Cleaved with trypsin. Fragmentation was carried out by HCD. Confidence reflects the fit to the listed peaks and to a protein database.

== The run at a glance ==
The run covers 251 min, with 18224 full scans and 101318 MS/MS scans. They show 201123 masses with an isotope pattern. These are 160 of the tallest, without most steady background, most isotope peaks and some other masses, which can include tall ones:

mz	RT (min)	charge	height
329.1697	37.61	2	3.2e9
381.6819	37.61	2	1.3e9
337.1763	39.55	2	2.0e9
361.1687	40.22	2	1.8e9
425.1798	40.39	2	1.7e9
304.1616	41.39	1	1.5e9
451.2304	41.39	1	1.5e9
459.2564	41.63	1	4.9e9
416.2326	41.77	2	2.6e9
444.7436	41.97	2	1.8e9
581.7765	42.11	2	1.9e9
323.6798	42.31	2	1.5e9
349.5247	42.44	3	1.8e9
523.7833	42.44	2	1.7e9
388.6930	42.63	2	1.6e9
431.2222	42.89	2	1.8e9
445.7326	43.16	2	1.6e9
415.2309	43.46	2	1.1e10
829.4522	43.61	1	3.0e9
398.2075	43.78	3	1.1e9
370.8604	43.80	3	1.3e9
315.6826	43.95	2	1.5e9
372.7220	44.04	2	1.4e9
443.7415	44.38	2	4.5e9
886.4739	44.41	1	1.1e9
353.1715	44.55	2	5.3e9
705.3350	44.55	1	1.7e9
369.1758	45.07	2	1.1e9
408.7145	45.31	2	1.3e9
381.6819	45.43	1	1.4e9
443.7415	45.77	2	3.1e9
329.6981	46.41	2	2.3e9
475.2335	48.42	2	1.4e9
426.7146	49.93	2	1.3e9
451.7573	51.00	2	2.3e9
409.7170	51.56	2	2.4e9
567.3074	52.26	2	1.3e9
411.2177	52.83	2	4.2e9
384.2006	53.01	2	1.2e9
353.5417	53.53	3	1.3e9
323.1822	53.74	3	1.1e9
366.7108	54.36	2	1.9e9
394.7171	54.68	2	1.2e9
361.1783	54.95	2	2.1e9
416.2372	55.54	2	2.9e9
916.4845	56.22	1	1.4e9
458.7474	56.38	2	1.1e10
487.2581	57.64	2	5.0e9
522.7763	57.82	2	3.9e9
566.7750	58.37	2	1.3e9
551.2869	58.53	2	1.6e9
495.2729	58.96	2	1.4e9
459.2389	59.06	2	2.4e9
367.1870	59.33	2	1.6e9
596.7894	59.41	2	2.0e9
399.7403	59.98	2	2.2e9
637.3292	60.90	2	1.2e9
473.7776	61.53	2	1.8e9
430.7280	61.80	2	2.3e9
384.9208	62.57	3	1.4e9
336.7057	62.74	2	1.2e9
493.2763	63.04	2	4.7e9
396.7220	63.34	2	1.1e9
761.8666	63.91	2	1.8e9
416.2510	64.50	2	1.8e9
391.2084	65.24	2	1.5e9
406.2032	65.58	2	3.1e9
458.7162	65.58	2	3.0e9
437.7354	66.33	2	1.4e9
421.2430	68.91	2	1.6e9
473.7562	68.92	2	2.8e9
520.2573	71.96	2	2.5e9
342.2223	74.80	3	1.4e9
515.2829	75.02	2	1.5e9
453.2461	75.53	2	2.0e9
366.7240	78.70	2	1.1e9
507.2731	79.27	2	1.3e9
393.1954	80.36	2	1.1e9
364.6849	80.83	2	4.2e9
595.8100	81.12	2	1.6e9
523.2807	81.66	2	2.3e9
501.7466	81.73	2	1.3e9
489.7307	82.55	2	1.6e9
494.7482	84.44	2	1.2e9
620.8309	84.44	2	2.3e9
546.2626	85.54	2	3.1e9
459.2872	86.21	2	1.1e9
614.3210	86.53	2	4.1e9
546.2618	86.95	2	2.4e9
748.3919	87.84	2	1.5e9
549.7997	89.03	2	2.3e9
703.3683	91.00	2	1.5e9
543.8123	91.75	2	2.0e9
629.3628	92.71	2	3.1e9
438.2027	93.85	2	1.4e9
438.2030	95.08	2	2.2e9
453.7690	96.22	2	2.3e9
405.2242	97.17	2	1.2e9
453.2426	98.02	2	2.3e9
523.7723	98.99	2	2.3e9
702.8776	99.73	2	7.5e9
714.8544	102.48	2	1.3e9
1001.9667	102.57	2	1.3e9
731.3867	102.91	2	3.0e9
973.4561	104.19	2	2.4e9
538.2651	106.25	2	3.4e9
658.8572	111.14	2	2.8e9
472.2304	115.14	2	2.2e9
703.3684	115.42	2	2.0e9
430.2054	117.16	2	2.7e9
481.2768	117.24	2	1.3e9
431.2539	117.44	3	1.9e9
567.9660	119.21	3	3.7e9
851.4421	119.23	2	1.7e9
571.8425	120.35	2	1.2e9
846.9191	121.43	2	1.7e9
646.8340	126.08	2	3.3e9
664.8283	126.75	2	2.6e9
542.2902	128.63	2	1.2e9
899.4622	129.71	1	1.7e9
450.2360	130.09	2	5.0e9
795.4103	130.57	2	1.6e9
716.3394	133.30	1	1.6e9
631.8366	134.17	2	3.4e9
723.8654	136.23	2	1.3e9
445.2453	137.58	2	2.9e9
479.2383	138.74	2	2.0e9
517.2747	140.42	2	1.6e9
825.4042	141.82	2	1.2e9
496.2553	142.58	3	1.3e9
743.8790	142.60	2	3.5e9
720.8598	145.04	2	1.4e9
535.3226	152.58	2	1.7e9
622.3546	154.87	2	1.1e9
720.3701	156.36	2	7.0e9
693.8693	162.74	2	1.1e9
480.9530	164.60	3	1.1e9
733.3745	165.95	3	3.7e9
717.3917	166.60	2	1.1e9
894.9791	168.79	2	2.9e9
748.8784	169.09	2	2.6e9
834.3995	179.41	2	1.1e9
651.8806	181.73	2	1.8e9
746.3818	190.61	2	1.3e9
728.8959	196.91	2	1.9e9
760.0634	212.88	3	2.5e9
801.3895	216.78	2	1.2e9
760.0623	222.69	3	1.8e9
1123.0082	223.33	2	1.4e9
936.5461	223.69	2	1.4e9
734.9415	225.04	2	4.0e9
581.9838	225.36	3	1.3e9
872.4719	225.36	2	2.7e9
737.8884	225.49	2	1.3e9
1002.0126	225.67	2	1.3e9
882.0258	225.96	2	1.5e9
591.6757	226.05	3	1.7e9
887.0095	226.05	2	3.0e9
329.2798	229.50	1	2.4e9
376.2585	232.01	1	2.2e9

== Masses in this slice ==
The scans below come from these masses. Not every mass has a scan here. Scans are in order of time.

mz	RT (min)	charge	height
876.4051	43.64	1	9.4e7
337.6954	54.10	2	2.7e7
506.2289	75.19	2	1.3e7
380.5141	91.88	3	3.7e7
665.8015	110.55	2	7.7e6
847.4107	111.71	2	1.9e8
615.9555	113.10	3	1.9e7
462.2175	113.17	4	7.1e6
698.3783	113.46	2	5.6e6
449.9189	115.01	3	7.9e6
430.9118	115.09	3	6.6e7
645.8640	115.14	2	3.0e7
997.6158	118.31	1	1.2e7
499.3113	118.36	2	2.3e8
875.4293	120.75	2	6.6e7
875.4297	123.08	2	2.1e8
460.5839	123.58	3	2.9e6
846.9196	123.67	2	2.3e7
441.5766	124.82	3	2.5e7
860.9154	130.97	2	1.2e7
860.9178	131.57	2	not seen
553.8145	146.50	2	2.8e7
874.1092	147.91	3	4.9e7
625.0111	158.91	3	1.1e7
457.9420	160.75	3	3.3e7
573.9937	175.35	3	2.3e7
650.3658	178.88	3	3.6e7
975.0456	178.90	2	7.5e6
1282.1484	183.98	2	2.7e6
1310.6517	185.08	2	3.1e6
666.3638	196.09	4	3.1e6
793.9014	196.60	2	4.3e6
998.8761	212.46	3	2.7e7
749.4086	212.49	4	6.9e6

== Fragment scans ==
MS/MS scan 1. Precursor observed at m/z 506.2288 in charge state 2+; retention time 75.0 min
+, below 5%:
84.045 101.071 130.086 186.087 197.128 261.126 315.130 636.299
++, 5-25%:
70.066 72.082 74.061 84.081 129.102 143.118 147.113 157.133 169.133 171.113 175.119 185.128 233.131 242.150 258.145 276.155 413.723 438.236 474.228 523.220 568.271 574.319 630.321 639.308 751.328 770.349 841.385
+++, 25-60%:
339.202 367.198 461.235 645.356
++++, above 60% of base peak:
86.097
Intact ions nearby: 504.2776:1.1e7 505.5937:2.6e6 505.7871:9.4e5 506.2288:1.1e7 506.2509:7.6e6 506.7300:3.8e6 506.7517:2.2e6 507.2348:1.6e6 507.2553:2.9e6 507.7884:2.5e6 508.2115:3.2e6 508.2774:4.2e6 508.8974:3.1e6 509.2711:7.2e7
First choice: M(ox)LDLSC(cam)EK
Certainty: 99%
Other candidates: none
Fragment ions:
  86.10 immonium L/I
  233.13 a2
  129.10 y1-H2O
  751.33 y6
  276.16 y2
  147.11 y1
  258.15 y2-H2O
  474.23 precursor-CH4SO^2
  84.08 immonium K-NH3
  523.22 y4
  197.13 b2-CH4SO
  84.05 immonium E-H2O
  636.30 y5
  130.09 y1-NH3
  261.13 b2

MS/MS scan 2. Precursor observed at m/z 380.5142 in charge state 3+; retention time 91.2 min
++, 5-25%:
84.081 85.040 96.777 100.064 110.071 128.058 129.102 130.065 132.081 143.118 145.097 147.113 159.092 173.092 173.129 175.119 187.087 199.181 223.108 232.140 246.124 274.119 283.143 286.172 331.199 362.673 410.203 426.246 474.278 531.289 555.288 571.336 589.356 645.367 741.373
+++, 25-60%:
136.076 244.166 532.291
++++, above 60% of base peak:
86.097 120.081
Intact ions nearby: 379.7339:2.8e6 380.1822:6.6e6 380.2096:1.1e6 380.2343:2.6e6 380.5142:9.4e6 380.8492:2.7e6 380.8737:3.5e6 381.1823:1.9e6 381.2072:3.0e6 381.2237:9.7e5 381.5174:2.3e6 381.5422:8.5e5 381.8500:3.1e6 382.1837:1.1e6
First choice: FYSWEAHAK with an M+1 precursor
Certainty: 55%
Other candidates: something unlisted [45%]
Fragment ions:
  120.08 immonium F
  136.08 immonium Y
  555.29 y5
  84.08 immonium K-NH3
  283.14 a2
  129.10 y1-H2O
  159.09 immonium W
  147.11 y1
  426.25 y4
  362.67 y6-NH3^2
  741.37 y6
  110.07 immonium H

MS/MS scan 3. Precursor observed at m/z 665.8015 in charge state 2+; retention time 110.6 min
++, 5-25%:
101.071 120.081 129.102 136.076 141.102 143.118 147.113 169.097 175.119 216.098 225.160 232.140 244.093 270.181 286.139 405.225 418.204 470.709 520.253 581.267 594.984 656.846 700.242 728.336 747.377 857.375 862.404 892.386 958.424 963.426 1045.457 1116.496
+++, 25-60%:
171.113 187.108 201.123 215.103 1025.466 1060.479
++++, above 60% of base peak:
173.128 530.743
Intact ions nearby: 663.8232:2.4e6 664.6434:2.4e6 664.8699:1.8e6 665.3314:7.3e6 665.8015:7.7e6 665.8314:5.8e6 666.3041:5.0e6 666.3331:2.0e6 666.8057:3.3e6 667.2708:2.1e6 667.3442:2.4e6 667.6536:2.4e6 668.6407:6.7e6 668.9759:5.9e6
First choice: DVASTEFYADGR
Certainty: 99%
Other candidates: none
Fragment ions:
  187.11 a2
  215.10 b2
  232.14 y2
  728.34 y6
  1045.46 y9
  136.08 immonium Y
  1116.50 y10
  286.14 b3
  857.38 y7
  958.42 y8
  581.27 y5
  418.20 y4
  120.08 immonium F
  175.12 y1
  244.09 internal-ADG
  470.71 y8-H2O^2

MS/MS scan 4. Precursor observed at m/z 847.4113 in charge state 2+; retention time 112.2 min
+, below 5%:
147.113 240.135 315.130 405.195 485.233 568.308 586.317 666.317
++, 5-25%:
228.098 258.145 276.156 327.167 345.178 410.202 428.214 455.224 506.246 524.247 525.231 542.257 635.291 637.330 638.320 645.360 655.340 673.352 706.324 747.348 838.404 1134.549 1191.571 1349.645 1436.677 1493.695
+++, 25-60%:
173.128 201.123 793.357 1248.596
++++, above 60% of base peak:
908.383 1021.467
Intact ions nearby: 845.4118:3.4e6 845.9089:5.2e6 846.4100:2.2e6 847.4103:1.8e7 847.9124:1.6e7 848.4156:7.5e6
First choice: SIGSTGGLLN(deam)SAETEEK
Certainty: 99%
Other candidates: none
Fragment ions:
  908.38 y8
  1021.47 y9
  173.13 a2
  1248.60 y12
  793.36 y7
  201.12 b2
  1493.70 y15
  1191.57 y11
  258.15 b3
  1349.65 y13
  506.25 y4
  1134.55 y10
  706.32 y6
  655.34 b8-H2O
  428.21 b5-H2O
  542.26 b7-H2O
  276.16 y2
  645.36 a8
  635.29 y5
  673.35 b8
  1436.68 y14
  838.40 precursor-H2O^2
  327.17 b4-H2O
  345.18 b4
  747.35 y15^2
  666.32 y13-H2O^2
  147.11 y1
  405.20 y3
  240.14 b3-H2O
  485.23 b6-H2O

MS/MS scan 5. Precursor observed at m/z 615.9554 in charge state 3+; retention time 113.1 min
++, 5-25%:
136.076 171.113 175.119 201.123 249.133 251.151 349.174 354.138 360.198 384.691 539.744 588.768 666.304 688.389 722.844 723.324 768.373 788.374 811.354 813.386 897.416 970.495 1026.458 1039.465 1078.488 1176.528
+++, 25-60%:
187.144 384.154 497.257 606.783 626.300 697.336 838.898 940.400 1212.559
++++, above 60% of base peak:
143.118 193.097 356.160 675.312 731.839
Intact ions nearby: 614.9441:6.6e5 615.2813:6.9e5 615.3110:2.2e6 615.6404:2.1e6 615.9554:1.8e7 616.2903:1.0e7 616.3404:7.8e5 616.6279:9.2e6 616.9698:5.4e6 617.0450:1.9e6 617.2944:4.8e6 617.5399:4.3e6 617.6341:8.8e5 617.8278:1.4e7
First choice: (cam)-YYLHSVEEAAEHNAR
Certainty: 85%
Other candidates: something unlisted [15%]
Fragment ions:
  193.10 a1
  356.16 a2
  497.26 y4
  697.34 y6
  626.30 y5
  384.15 b2
  1212.56 y11
  606.78 y11^2
  768.37 y7
  1026.46 y9
  360.20 y3
  136.08 immonium Y
  175.12 y1
  897.42 y8
  666.30 b11-H2O^2
  813.39 y14^2
  251.15 internal-LH
  384.69 y7^2
  249.13 y4^2
  539.74 b8^2
  349.17 y6^2
  722.84 y13-H2O^2
  1078.49 b8

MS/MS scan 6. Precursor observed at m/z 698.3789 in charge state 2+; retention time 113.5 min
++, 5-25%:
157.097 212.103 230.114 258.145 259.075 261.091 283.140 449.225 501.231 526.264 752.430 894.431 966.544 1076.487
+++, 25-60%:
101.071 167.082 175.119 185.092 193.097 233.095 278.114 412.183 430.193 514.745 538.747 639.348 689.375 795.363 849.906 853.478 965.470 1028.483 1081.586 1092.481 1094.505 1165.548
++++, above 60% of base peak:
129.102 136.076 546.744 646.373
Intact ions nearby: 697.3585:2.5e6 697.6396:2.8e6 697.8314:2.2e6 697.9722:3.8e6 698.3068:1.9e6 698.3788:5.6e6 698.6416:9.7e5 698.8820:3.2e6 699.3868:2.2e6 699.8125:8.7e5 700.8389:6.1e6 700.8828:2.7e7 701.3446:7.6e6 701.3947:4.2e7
First choice: unassigned

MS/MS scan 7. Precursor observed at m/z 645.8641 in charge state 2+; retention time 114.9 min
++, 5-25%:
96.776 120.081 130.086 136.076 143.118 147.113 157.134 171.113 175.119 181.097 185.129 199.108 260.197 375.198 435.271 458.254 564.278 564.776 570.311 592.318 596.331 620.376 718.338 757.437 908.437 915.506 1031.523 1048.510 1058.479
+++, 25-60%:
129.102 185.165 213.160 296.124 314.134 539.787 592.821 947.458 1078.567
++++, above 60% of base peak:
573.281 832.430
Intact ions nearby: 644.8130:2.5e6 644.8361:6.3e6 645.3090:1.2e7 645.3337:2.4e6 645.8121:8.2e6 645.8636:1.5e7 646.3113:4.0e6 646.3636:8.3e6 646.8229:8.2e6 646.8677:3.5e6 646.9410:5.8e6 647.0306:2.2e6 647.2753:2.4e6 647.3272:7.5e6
First choice: VIYGTHAAAFLK
Certainty: 99%
Other candidates: none
Fragment ions:
  185.17 a2
  539.79 y10^2
  1078.57 y10
  129.10 y1-H2O
  213.16 b2
  136.08 immonium Y
  915.51 y9
  147.11 y1
  596.33 y11^2
  120.08 immonium F
  130.09 y1-NH3
  1031.52 b10
  757.44 y7
  620.38 y6
  260.20 y2
  458.25 y9^2

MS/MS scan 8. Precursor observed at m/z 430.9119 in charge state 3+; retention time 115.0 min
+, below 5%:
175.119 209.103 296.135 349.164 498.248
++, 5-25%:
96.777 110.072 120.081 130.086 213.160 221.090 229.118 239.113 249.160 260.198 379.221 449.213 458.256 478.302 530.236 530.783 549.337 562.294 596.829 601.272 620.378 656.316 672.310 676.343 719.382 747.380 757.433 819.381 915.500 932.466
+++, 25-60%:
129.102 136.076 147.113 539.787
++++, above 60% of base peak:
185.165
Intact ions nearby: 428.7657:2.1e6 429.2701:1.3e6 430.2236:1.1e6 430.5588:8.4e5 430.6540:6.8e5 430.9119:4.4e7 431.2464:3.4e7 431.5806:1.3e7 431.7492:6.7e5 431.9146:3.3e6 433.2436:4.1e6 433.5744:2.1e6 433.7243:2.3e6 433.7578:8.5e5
The same neutral mass as scan 7, in a different charge state and at about the same time. The peaks in common include that scan's b2, y1, y2, y6, y7, y9, y9^2 and y10^2.
First choice: VIYGTHAAAFLK
Certainty: 99%
Other candidates: none
Fragment ions:
  185.17 a2
  539.79 y10^2
  147.11 y1
  129.10 y1-H2O
  136.08 immonium Y
  620.38 y6
  379.22 y7^2
  130.09 y1-NH3
  213.16 b2
  458.26 y9^2
  260.20 y2
  110.07 immonium H
  120.08 immonium F
  530.78 y10-H2O^2
  757.43 y7
  549.34 y5
  915.50 y9
  221.09 internal-YG
  478.30 y4
  239.11 internal-TH
  296.14 internal-GTH
  209.10 internal-HA

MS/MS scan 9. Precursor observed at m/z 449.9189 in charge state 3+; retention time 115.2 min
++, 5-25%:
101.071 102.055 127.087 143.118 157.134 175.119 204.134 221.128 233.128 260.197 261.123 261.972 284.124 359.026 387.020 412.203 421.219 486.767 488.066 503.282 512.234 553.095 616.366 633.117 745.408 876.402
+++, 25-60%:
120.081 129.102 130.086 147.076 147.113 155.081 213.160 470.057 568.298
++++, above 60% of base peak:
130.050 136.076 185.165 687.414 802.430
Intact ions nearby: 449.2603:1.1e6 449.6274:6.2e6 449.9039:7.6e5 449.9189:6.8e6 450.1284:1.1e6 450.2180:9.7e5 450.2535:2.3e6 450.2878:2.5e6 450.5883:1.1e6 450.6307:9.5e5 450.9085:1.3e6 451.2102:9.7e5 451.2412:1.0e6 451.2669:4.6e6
First choice: VIYGTH(cam)AAAFLK
Certainty: 35%
Other candidates: something unlisted [65%]
Fragment ions:
  185.17 a2
  136.08 immonium Y
  129.10 y1-H2O
  147.11 y1
  120.08 immonium F
  568.30 y10^2
  130.09 y1-NH3
  213.16 b2
  260.20 y2
  204.13 y3^2
  486.77 y9^2

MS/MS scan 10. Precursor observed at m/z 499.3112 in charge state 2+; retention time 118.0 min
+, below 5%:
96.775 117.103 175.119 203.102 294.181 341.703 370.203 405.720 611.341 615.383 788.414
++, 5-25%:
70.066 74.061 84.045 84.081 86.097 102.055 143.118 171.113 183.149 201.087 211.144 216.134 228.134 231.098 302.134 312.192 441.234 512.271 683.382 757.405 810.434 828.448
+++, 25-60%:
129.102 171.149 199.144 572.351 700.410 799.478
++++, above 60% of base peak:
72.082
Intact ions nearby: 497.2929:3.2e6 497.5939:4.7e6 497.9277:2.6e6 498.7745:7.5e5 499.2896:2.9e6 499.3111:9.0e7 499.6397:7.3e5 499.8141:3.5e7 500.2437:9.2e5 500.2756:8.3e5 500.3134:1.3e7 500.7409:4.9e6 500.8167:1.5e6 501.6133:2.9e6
First choice: VVVQGINLR
Certainty: 99%
Other candidates: none
Fragment ions:
  72.08 immonium V
  171.15 a2
  199.14 b2
  799.48 y7
  572.35 y5
  700.41 y6
  143.12 internal-GI-CO
  86.10 immonium L/I
  171.11 internal-GI
  228.13 internal-VQ
  683.38 y6-NH3
  84.05 immonium Q-NH3
  175.12 y1

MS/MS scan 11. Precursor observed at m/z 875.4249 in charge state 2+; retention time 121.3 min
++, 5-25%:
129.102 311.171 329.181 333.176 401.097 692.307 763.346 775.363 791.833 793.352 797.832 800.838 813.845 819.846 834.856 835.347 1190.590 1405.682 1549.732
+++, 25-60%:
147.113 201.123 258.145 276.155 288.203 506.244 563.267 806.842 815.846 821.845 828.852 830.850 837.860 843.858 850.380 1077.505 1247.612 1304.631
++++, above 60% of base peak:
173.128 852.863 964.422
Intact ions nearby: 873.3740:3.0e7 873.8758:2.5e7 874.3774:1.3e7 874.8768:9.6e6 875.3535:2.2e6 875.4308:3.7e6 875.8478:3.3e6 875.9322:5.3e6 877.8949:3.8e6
First choice: SIGSTGGLLNSAETEE(cam)K
Certainty: 15%
Other candidates: SIGSTGGLLNSAETE(cam)EK [15%]; SIGSTGGLLNSAE(cam)TEEK [10%]; something unlisted [60%]
Same sequence; the site is what is uncertain.
Fragment ions, taking the likeliest candidate:
  173.13 a2
  964.42 y8
  1077.51 y9
  1304.63 y12
  201.12 b2
  258.15 b3
  850.38 y7
  1247.61 y11
  147.11 y1
  563.27 y4
  763.35 y6
  692.31 y5
  1405.68 y13
  129.10 y1-H2O
  775.36 y15^2
  333.18 y2
  1549.73 y15
  1190.59 y10
  329.18 internal-TGGL

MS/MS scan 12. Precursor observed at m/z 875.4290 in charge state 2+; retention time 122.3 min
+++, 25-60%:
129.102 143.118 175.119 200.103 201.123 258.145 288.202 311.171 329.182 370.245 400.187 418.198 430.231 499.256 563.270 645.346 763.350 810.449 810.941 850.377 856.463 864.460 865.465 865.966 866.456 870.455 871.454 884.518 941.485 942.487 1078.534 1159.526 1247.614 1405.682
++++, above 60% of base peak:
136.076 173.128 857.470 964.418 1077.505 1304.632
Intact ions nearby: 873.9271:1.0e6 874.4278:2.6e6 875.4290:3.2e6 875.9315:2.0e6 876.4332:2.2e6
First choice: SIGSTGGLLNSAETE(cam)EK
Certainty: 35%
Other candidates: SIGSTGGLLNSAETEE(cam)K [35%]; something unlisted [30%]
Same sequence; the site is what is uncertain.
Fragment ions, taking the likeliest candidate:
  964.42 y8
  1077.51 y9
  173.13 a2
  1304.63 y12
  850.38 y7
  258.15 b3
  129.10 y1-H2O
  563.27 y4
  1247.61 y11
  329.18 internal-TGGL
  1405.68 y13
  201.12 b2
  763.35 y6

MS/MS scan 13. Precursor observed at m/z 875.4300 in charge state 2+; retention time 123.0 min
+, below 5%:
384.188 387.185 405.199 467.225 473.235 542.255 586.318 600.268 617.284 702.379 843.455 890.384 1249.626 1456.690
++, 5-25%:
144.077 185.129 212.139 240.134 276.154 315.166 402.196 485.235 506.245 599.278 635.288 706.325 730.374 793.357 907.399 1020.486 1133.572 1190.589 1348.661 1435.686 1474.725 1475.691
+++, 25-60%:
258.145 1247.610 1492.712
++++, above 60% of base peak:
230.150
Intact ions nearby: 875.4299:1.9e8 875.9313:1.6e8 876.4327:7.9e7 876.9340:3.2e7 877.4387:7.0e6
First choice: (cam)-SIGSTGGLLNSAETEEK
Certainty: 30%
Other candidates: something unlisted [70%]
Fragment ions:
  230.15 a2
  1492.71 y15
  258.15 b2
  1247.61 y12
  907.40 y8
  1020.49 y9
  315.17 b3
  1348.66 y13
  1190.59 y11
  793.36 y7
  506.25 y4
  1435.69 y14
  485.24 b5-H2O
  599.28 b7-H2O
  635.29 y5
  706.33 y6
  1133.57 y10
  730.37 b8
  402.20 b4
  1475.69 y15-NH3
  276.15 y2
  240.13 b2-H2O
  617.28 b7
  384.19 b4-H2O
  702.38 a8
  405.20 y3
  542.26 b6-H2O
  890.38 y8-NH3
  1456.69 b15-H2O
  843.46 b9
  387.19 y3-H2O

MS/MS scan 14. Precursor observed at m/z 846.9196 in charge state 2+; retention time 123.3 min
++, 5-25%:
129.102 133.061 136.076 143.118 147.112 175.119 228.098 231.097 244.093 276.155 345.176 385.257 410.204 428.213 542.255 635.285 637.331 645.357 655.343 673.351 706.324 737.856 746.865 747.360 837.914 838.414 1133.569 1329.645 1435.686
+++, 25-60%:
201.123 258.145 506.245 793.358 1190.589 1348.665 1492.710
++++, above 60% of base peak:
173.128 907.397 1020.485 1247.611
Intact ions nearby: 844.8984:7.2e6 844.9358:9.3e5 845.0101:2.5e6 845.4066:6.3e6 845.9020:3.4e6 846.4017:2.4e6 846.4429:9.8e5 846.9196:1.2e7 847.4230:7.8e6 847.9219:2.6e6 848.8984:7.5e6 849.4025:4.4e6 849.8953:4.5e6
Against scan 4, the neutral mass is about 0.98 Da lighter. Shared peaks include that scan's b4, b8, y1, y2, y4, y5, y6 and y7. Moved by the same mass: that scan's y8 to 907.40, y9 to 1020.49, y10 to 1133.57, y11 to 1190.59, y12 to 1247.61.
First choice: SIGSTGGLLNSAETEEK
Certainty: 99%
Other candidates: none
Fragment ions:
  173.13 a2
  907.40 y8
  1020.49 y9
  1247.61 y12
  201.12 b2
  1348.67 y13
  1492.71 y15
  793.36 y7
  258.15 b3
  1190.59 y11
  506.25 y4
  706.32 y6
  635.29 y5
  129.10 y1-H2O
  1133.57 y10
  428.21 b5-H2O
  276.16 y2
  655.34 b8-H2O
  838.41 precursor-H2O^2+i
  231.10 internal-ET
  542.26 b7-H2O
  345.18 b4
  1435.69 y14
  147.11 y1
  837.91 precursor-H2O^2
  673.35 b8
  645.36 a8
  747.36 y15^2+i
  746.87 y15^2
  737.86 y15-H2O^2

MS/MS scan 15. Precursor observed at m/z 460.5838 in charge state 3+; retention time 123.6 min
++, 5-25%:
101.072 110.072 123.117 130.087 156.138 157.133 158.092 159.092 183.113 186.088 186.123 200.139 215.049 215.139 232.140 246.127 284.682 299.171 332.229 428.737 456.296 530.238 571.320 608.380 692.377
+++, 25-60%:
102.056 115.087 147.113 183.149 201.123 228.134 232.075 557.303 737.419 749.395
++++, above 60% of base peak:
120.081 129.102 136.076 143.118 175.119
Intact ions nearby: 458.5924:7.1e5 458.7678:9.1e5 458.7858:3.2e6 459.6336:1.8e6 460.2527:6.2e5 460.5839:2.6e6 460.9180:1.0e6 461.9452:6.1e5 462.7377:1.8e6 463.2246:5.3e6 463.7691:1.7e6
First choice: AC(cam)LNAIEYLK(cam)K
Certainty: 90%
Other candidates: none
Fragment ions:
  129.10 y1-H2O
  136.08 immonium Y
  737.42 y5
  232.08 b2
  102.06 immonium E
  147.11 y1
  332.23 y2
  608.38 y4
  299.17 internal-LNA
  130.09 y1-NH3
  530.24 b5

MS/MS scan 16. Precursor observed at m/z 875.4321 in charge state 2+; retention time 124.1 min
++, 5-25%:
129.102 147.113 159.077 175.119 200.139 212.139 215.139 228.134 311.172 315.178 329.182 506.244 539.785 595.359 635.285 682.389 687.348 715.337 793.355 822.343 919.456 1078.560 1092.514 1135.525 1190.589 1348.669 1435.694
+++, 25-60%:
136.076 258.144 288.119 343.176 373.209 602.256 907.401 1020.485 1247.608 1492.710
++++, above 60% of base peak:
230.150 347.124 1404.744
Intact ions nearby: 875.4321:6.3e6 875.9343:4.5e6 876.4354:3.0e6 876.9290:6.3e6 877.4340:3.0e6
First choice: no peptide assigned

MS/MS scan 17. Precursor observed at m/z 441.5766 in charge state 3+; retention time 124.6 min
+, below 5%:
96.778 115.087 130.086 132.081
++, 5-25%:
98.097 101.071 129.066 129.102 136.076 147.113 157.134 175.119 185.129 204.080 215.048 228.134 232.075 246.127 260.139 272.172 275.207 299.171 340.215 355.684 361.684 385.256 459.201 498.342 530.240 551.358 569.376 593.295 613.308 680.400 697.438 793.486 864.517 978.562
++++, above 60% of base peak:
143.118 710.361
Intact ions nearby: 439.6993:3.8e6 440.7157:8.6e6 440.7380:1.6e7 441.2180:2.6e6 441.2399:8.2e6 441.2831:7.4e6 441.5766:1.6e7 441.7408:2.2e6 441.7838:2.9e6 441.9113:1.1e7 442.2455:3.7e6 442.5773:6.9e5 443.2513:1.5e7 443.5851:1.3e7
Compared with scan 15, this peptide measures about 57.02 Da lighter. Recurring here: scan 15's b2, b5 and y1. Moved by the same mass: scan 15's y2 to 275.21, y4 to 551.36, y5 to 680.40.
First choice: AC(cam)LNAIEYLKK
Certainty: 99%
Other candidates: none
Fragment ions:
  680.40 y5
  129.10 y1-H2O
  232.08 b2
  530.24 b5
  551.36 y4
  275.21 y2
  147.11 y1
  204.08 a2
  864.52 y7
  136.08 immonium Y
  793.49 y6
  459.20 b4
  978.56 y8
  130.09 y1-NH3

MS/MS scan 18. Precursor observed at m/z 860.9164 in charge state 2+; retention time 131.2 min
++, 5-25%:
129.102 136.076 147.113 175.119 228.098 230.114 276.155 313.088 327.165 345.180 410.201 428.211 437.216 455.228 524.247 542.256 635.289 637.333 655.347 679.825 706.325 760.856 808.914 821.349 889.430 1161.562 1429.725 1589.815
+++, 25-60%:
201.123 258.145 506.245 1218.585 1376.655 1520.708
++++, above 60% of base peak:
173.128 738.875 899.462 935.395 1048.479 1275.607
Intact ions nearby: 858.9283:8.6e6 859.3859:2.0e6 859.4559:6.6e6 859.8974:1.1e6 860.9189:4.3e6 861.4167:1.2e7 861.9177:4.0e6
Compared with scan 14, this peptide measures about 27.99 Da heavier. Recurring here: scan 14's b2, b3, b4, y1, y2, y4, y5 and y6. Shifted by that mass: scan 14's y7 to 821.35, y8 to 935.40, y9 to 1048.48, y10 to 1161.56, y11 to 1218.59.
First choice: SIGSTGGLLNS(fo)AETEEK
Certainty: 90%
Other candidates: none
Fragment ions:
  173.13 a2
  1048.48 y9
  935.40 y8
  1275.61 y12
  201.12 b2
  1218.59 y11
  1520.71 y15
  1376.66 y13
  506.25 y4
  258.15 b3
  821.35 y7
  1161.56 y10
  276.16 y2
  706.33 y6
  428.21 b5-H2O
  635.29 y5
  760.86 y15^2
  679.83 y13-H2O^2
  542.26 b7-H2O
  129.10 y1-H2O
  655.35 b8-H2O
  147.11 y1
  327.17 b4-H2O
  345.18 b4

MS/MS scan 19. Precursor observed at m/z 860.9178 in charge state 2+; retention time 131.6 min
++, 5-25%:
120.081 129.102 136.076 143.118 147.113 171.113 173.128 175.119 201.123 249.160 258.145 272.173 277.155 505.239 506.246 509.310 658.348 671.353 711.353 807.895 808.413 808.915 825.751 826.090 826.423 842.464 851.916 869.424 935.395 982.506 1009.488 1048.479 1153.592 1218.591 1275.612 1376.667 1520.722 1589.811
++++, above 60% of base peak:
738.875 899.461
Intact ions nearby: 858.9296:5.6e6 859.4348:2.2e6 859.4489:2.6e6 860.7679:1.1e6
The same precursor as scan 18 and at about the same time. Recurring here: scan 18's y1, y4, y8, y9, y11, y12, y13 and y15.
First choice: SIGSTGGLLNS(fo)AETEEK
Certainty: 85%
Other candidates: something unlisted [15%]
Fragment ions:
  173.13 a2
  201.12 b2
  1275.61 y12
  935.40 y8
  1048.48 y9
  506.25 y4
  129.10 y1-H2O
  147.11 y1
  1520.72 y15
  1218.59 y11
  1376.67 y13
  258.15 b3
  851.92 precursor-H2O^2

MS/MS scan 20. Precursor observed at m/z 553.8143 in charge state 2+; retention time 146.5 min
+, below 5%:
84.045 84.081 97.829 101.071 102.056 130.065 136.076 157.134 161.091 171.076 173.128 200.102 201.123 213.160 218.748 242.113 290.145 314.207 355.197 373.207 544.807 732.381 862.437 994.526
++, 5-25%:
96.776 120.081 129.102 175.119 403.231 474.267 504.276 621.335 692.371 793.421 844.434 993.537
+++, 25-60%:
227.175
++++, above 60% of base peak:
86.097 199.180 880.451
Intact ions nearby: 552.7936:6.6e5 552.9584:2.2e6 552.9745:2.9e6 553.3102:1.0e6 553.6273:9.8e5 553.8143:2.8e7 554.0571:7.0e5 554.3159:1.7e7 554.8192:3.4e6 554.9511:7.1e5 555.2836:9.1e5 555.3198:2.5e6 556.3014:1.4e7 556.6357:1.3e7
First choice: LISTAFALDR
Certainty: 99%
Other candidates: none
Fragment ions:
  86.10 immonium L/I
  880.45 y8
  199.18 a2
  227.18 b2
  621.34 y5
  175.12 y1
  692.37 y6
  793.42 y7
  474.27 y4
  993.54 y9
  120.08 immonium F
  403.23 y3
  314.21 b3
  290.15 y2
  201.12 internal-IS
  173.13 internal-IS-CO
  373.21 internal-ISTA
  862.44 y8-H2O
  544.81 precursor-H2O^2

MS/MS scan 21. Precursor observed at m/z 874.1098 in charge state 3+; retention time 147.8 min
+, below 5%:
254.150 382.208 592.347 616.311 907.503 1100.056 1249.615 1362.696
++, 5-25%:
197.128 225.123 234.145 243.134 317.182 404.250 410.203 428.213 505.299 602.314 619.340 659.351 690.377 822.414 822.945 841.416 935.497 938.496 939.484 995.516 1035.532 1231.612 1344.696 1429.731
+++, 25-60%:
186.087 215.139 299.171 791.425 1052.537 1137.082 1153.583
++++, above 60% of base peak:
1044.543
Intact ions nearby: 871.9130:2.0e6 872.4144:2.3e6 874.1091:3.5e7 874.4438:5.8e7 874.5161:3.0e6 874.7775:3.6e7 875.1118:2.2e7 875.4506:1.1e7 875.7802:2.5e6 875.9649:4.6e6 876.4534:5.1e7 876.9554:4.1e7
First choice: no peptide assigned

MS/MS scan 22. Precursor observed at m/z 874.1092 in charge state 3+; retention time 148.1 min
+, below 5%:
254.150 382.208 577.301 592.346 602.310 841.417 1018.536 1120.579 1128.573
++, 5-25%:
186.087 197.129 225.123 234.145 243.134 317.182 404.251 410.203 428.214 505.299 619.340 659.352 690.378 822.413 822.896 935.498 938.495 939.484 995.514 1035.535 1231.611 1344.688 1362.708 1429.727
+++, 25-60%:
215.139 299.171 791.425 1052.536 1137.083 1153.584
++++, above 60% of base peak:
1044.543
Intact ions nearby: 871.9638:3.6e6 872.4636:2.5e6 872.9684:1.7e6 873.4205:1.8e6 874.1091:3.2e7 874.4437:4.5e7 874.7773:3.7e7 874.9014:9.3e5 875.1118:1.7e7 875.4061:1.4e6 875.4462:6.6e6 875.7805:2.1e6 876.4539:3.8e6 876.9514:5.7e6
First choice: unidentified

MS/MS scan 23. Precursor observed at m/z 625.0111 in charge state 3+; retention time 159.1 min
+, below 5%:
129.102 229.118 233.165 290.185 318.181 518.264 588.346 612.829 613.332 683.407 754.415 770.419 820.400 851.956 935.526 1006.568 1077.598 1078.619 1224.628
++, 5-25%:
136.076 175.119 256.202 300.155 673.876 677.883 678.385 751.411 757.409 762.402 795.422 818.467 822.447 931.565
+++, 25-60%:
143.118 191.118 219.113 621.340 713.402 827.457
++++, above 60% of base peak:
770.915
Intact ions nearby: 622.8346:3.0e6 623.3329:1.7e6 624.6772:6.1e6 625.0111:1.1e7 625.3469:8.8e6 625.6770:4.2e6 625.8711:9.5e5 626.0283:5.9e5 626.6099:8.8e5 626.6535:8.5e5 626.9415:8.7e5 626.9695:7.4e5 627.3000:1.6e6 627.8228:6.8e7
First choice: (cam)-IINEPTAAALAYGLDRK
Certainty: 75%
Other candidates: something unlisted [25%]
Fragment ions:
  143.12 a1
  256.20 a2
  673.88 y13^2
  822.45 y7
  795.42 y15^2
  751.41 y6
  136.08 immonium Y
  588.35 y5
  129.10 y1-H2O
  1006.57 y9
  851.96 y16^2
  1077.60 y10
  935.53 y8

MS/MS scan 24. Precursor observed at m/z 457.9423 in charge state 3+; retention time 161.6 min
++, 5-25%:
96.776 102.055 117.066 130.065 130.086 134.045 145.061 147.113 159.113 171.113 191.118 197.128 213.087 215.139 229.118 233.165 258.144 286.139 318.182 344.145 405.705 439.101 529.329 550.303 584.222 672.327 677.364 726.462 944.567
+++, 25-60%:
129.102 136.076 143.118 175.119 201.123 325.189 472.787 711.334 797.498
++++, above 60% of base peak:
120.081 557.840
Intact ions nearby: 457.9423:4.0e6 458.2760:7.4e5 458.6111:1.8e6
First choice: SGLGLFANLRPVK
Certainty: 99%
Other candidates: none
Fragment ions:
  120.08 immonium F
  557.84 y10^2
  143.12 internal-GL-CO
  472.79 y8^2
  129.10 y1-H2O
  797.50 y7
  726.46 y6
  171.11 internal-GL
  944.57 y8
  147.11 y1
  145.06 b2
  117.07 a2
  529.33 y9^2
  258.14 b3
  318.18 internal-GLF
  130.09 y1-NH3
  197.13 internal-PV

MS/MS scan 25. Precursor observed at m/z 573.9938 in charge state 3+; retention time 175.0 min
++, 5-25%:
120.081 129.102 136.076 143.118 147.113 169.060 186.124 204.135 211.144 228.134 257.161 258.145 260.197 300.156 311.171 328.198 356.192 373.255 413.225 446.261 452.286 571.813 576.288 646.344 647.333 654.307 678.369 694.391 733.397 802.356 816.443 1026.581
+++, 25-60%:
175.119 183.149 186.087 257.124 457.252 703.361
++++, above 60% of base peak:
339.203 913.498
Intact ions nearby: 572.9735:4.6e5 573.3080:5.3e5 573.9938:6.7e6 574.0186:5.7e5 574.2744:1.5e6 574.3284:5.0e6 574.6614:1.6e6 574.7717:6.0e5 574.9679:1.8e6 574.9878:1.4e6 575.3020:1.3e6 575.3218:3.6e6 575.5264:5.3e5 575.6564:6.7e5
First choice: none found

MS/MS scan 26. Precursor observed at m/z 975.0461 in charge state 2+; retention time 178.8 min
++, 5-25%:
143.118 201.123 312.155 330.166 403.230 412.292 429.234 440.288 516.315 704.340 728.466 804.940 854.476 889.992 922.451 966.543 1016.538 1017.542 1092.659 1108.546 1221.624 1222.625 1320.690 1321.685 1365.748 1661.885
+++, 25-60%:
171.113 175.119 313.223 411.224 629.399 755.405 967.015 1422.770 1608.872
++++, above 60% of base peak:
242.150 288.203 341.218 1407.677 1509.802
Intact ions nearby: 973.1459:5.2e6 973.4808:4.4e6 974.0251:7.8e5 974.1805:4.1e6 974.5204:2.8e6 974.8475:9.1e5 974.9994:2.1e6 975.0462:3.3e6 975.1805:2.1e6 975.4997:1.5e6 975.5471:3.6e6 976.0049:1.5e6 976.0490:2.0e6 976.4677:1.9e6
First choice: GIAVVSGGTDNHLVLLDLR
Certainty: 99%
Other candidates: none
Fragment ions:
  288.20 y2
  242.15 b3
  1509.80 y14
  341.22 b4
  1608.87 y15
  629.40 y5
  1422.77 y13
  755.41 y14^2
  171.11 b2
  313.22 a4
  175.12 y1
  804.94 y15^2
  143.12 a2
  1661.89 b17
  728.47 y6
  1321.69 b14+i
  854.48 y16^2
  889.99 y17^2
  1365.75 y12
  403.23 y3
  1320.69 b14
  516.32 y4
  1222.63 b13+i
  1092.66 y9
  1108.55 b12
  1221.62 b13
  412.29 a5
  440.29 b5

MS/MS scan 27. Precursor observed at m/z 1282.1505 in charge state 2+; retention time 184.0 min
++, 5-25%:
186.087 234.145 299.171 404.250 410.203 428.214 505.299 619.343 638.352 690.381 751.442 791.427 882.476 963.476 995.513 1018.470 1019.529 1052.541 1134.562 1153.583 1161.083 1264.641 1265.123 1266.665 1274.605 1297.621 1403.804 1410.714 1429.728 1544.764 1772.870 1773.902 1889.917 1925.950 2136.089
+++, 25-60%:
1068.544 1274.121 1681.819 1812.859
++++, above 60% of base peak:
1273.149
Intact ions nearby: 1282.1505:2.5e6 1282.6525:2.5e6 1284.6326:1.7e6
First choice: ELGQPIIMHDYITGGFTANTGLSK
Certainty: 99%
Other candidates: none
Fragment ions:
  1273.15 precursor-H2O^2
  1068.54 y20^2
  1812.86 y17
  1681.82 y16
  1153.58 y12
  1544.76 y15
  1052.54 y11
  1925.95 y18
  1161.08 y22^2
  619.34 y6
  1410.71 b12
  2136.09 y20
  1429.73 y14
  404.25 y4
  791.43 y8
  1134.56 b10
  505.30 y5
  1266.67 y13
  690.38 y7
  638.35 b6
  1019.53 b9
  428.21 b4
  995.51 y10
  882.48 b8
  234.15 y2
  751.44 b7
  299.17 internal-LGQ
  1297.62 b11
  410.20 b4-H2O
  186.09 internal-GQ
  963.48 y18^2
  1772.87 b16

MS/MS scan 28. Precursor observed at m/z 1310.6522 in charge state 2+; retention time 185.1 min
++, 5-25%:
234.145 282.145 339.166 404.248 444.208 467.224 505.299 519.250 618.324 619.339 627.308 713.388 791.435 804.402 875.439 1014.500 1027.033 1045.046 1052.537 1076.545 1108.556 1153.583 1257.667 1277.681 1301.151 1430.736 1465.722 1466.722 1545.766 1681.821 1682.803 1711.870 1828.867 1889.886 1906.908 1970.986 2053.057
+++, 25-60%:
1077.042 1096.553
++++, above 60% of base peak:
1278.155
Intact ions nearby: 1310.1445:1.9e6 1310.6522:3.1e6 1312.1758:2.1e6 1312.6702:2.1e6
First choice: E(cam)LGQPIIMHDYITGGFTANTGLSK
Certainty: 20%
Other candidates: (cam)-ELGQPIIMHDYITGGFTANTGLSK [15%]; something unlisted [65%]
Same sequence; the site is what is uncertain.
Fragment ions, taking the likeliest candidate:
  467.22 b4-H2O
  1153.58 y12
  282.15 b2-H2O
  1076.55 b9
  804.40 b14-H2O^2
  619.34 y6
  1681.82 y16
  1682.80 b15
  1052.54 y11
  791.44 y8
  404.25 y4
  505.30 y5
  339.17 b3-H2O
  234.15 y2

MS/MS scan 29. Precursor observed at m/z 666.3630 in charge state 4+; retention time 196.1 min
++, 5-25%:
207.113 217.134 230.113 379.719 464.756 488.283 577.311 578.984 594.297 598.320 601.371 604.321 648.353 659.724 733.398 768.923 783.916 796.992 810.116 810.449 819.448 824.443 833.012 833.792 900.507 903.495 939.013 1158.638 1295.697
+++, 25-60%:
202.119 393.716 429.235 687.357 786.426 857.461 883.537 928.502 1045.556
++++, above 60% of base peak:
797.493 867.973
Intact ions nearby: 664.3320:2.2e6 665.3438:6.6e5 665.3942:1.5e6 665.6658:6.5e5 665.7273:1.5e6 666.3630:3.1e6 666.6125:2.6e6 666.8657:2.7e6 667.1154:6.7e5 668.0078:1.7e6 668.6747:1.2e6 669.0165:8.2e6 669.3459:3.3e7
First choice: YAARPGAVAAPTAGLHLSDELLEALR
Certainty: 99%
Other candidates: none
Fragment ions:
  867.97 y16^2
  857.46 b9
  928.50 b10
  1045.56 y9
  786.43 b8
  687.36 b7
  429.24 b9^2
  393.72 b8^2
  810.45 y15-H2O^2
  578.98 y16^3
  819.45 y15^2
  1158.64 y10
  230.11 internal-TAG
  733.40 y13^2
  488.28 y4
  1295.70 y11
  768.92 y14^2
  900.51 a10
  648.35 y11^2
  903.50 y17^2
  464.76 b10^2
  601.37 y5
  810.12 y24^3
  207.11 a2
  577.31 internal-PTAGLH
  939.01 y18^2
  833.79 y25^3

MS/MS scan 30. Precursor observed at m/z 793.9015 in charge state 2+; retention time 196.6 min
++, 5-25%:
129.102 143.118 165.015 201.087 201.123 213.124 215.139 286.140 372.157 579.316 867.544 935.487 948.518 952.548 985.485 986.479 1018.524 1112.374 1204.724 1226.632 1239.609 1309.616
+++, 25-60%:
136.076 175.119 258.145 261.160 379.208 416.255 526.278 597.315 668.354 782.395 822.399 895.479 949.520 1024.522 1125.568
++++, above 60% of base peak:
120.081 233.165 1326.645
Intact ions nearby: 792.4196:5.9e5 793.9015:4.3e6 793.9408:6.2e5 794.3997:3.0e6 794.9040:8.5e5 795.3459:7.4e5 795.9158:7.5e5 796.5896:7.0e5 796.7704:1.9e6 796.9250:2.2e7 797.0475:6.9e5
First choice: FLSNTELNAAFGRF
Certainty: 99%
Other candidates: none
Fragment ions:
  120.08 immonium F
  233.17 a2
  1326.65 y12
  782.40 y7
  895.48 y8
  261.16 b2
  1024.52 y9
  597.32 y5
  526.28 y4
  379.21 y3
  1125.57 y10
  668.35 y6
  1239.61 y11
  1309.62 y12-NH3
  201.12 internal-LS

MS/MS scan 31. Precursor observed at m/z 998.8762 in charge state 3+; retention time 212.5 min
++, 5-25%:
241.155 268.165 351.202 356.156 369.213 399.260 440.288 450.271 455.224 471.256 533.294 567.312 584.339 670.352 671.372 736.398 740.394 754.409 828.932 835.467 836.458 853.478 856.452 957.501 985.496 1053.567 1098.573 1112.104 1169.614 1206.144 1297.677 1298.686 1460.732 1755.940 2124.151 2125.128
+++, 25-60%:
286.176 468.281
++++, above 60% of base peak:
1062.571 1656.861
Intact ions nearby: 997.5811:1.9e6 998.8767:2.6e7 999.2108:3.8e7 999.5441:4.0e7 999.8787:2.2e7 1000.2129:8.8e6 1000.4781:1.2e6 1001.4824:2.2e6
First choice: TAIINASTVPIGTVPVYQALESVHGSIEK
Certainty: 99%
Other candidates: none
Fragment ions:
  1062.57 y20^2
  1656.86 y15
  286.18 b3
  468.28 internal-PIGTV
  828.93 y15^2
  584.34 b6
  1112.10 y21^2
  853.48 b9-H2O
  670.35 y6
  2124.15 y20
  856.45 y8
  369.21 internal-PIGT
  1298.69 y25^2
  533.29 y5
  1460.73 y13
  1169.61 y11
  957.50 y18^2
  567.31 b6-NH3
  268.17 b3-H2O
  1053.57 y20-H2O^2
  1206.14 y23^2
  399.26 b4
  985.50 y9
  1098.57 y10
  754.41 b8-H2O
  1297.68 y12
  1755.94 y16
  671.37 b7

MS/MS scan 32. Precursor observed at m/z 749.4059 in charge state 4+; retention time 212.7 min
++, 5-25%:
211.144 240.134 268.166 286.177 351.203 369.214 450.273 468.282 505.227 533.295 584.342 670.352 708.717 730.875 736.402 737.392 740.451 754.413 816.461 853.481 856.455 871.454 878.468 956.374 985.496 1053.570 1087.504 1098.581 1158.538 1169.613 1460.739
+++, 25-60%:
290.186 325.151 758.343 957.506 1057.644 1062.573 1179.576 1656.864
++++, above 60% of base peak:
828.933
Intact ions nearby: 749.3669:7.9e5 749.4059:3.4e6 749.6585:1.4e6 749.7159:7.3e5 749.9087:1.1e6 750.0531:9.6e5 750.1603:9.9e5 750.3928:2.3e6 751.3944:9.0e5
The same neutral mass as scan 31, at another charge and at about the same time. The peaks in common include scan 31's y9, y10, y11, y13, y15, y15^2, y18^2 and y20^2.
First choice: TAIINASTVPIGTVPVYQALESVHGSIEK
Certainty: 90%
Other candidates: none
Fragment ions:
  828.93 y15^2
  1062.57 y20^2
  1656.86 y15
  957.51 y18^2
  708.72 y20^3
  853.48 b9-H2O
  468.28 internal-PIGTV
  286.18 b3
  985.50 y9
  670.35 y6
  1169.61 y11
  584.34 b6
  730.88 y13^2
  856.46 y8
  754.41 b8-H2O
  1098.58 y10
  268.17 b3-H2O
  1053.57 y20-H2O^2
  211.14 internal-PI
  533.30 y5
  878.47 y16^2
  369.21 internal-PIGT
  1460.74 y13

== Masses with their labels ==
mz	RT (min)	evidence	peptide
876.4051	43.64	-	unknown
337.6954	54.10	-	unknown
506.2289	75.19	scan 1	M(ox)LDLSC(cam)EK
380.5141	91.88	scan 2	FYSWEAHAK with an M+1 precursor (uncertain)
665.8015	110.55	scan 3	DVASTEFYADGR
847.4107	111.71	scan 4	SIGSTGGLLN(deam)SAETEEK
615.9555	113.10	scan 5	(cam)-YYLHSVEEAAEHNAR
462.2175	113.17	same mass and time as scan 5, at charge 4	(cam)-YYLHSVEEAAEHNAR
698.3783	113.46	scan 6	unknown
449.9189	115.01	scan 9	VIYGTH(cam)AAAFLK (only a guess)
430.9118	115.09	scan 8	VIYGTHAAAFLK
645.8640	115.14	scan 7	VIYGTHAAAFLK
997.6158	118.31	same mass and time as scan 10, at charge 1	VVVQGINLR
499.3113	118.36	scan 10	VVVQGINLR
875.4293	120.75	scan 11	SIGSTGGLLNSAETEE(cam)K (only a guess)
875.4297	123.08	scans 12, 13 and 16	SIGSTGGLLNSAETE(cam)EK (only a guess)
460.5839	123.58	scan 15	AC(cam)LNAIEYLK(cam)K
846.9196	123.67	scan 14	SIGSTGGLLNSAETEEK
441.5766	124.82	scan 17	AC(cam)LNAIEYLKK
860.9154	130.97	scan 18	SIGSTGGLLNS(fo)AETEEK
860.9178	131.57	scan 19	SIGSTGGLLNS(fo)AETEEK
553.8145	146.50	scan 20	LISTAFALDR
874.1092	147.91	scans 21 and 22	unknown
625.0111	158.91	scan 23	(cam)-IINEPTAAALAYGLDRK (uncertain)
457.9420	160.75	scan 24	SGLGLFANLRPVK
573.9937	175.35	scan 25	unknown
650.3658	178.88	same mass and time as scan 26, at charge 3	GIAVVSGGTDNHLVLLDLR
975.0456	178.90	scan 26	GIAVVSGGTDNHLVLLDLR
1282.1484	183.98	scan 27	ELGQPIIMHDYITGGFTANTGLSK
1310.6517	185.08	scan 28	E(cam)LGQPIIMHDYITGGFTANTGLSK (only a guess)
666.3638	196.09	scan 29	YAARPGAVAAPTAGLHLSDELLEALR
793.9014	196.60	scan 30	FLSNTELNAAFGRF
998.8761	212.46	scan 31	TAIINASTVPIGTVPVYQALESVHGSIEK
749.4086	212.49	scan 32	TAIINASTVPIGTVPVYQALESVHGSIEK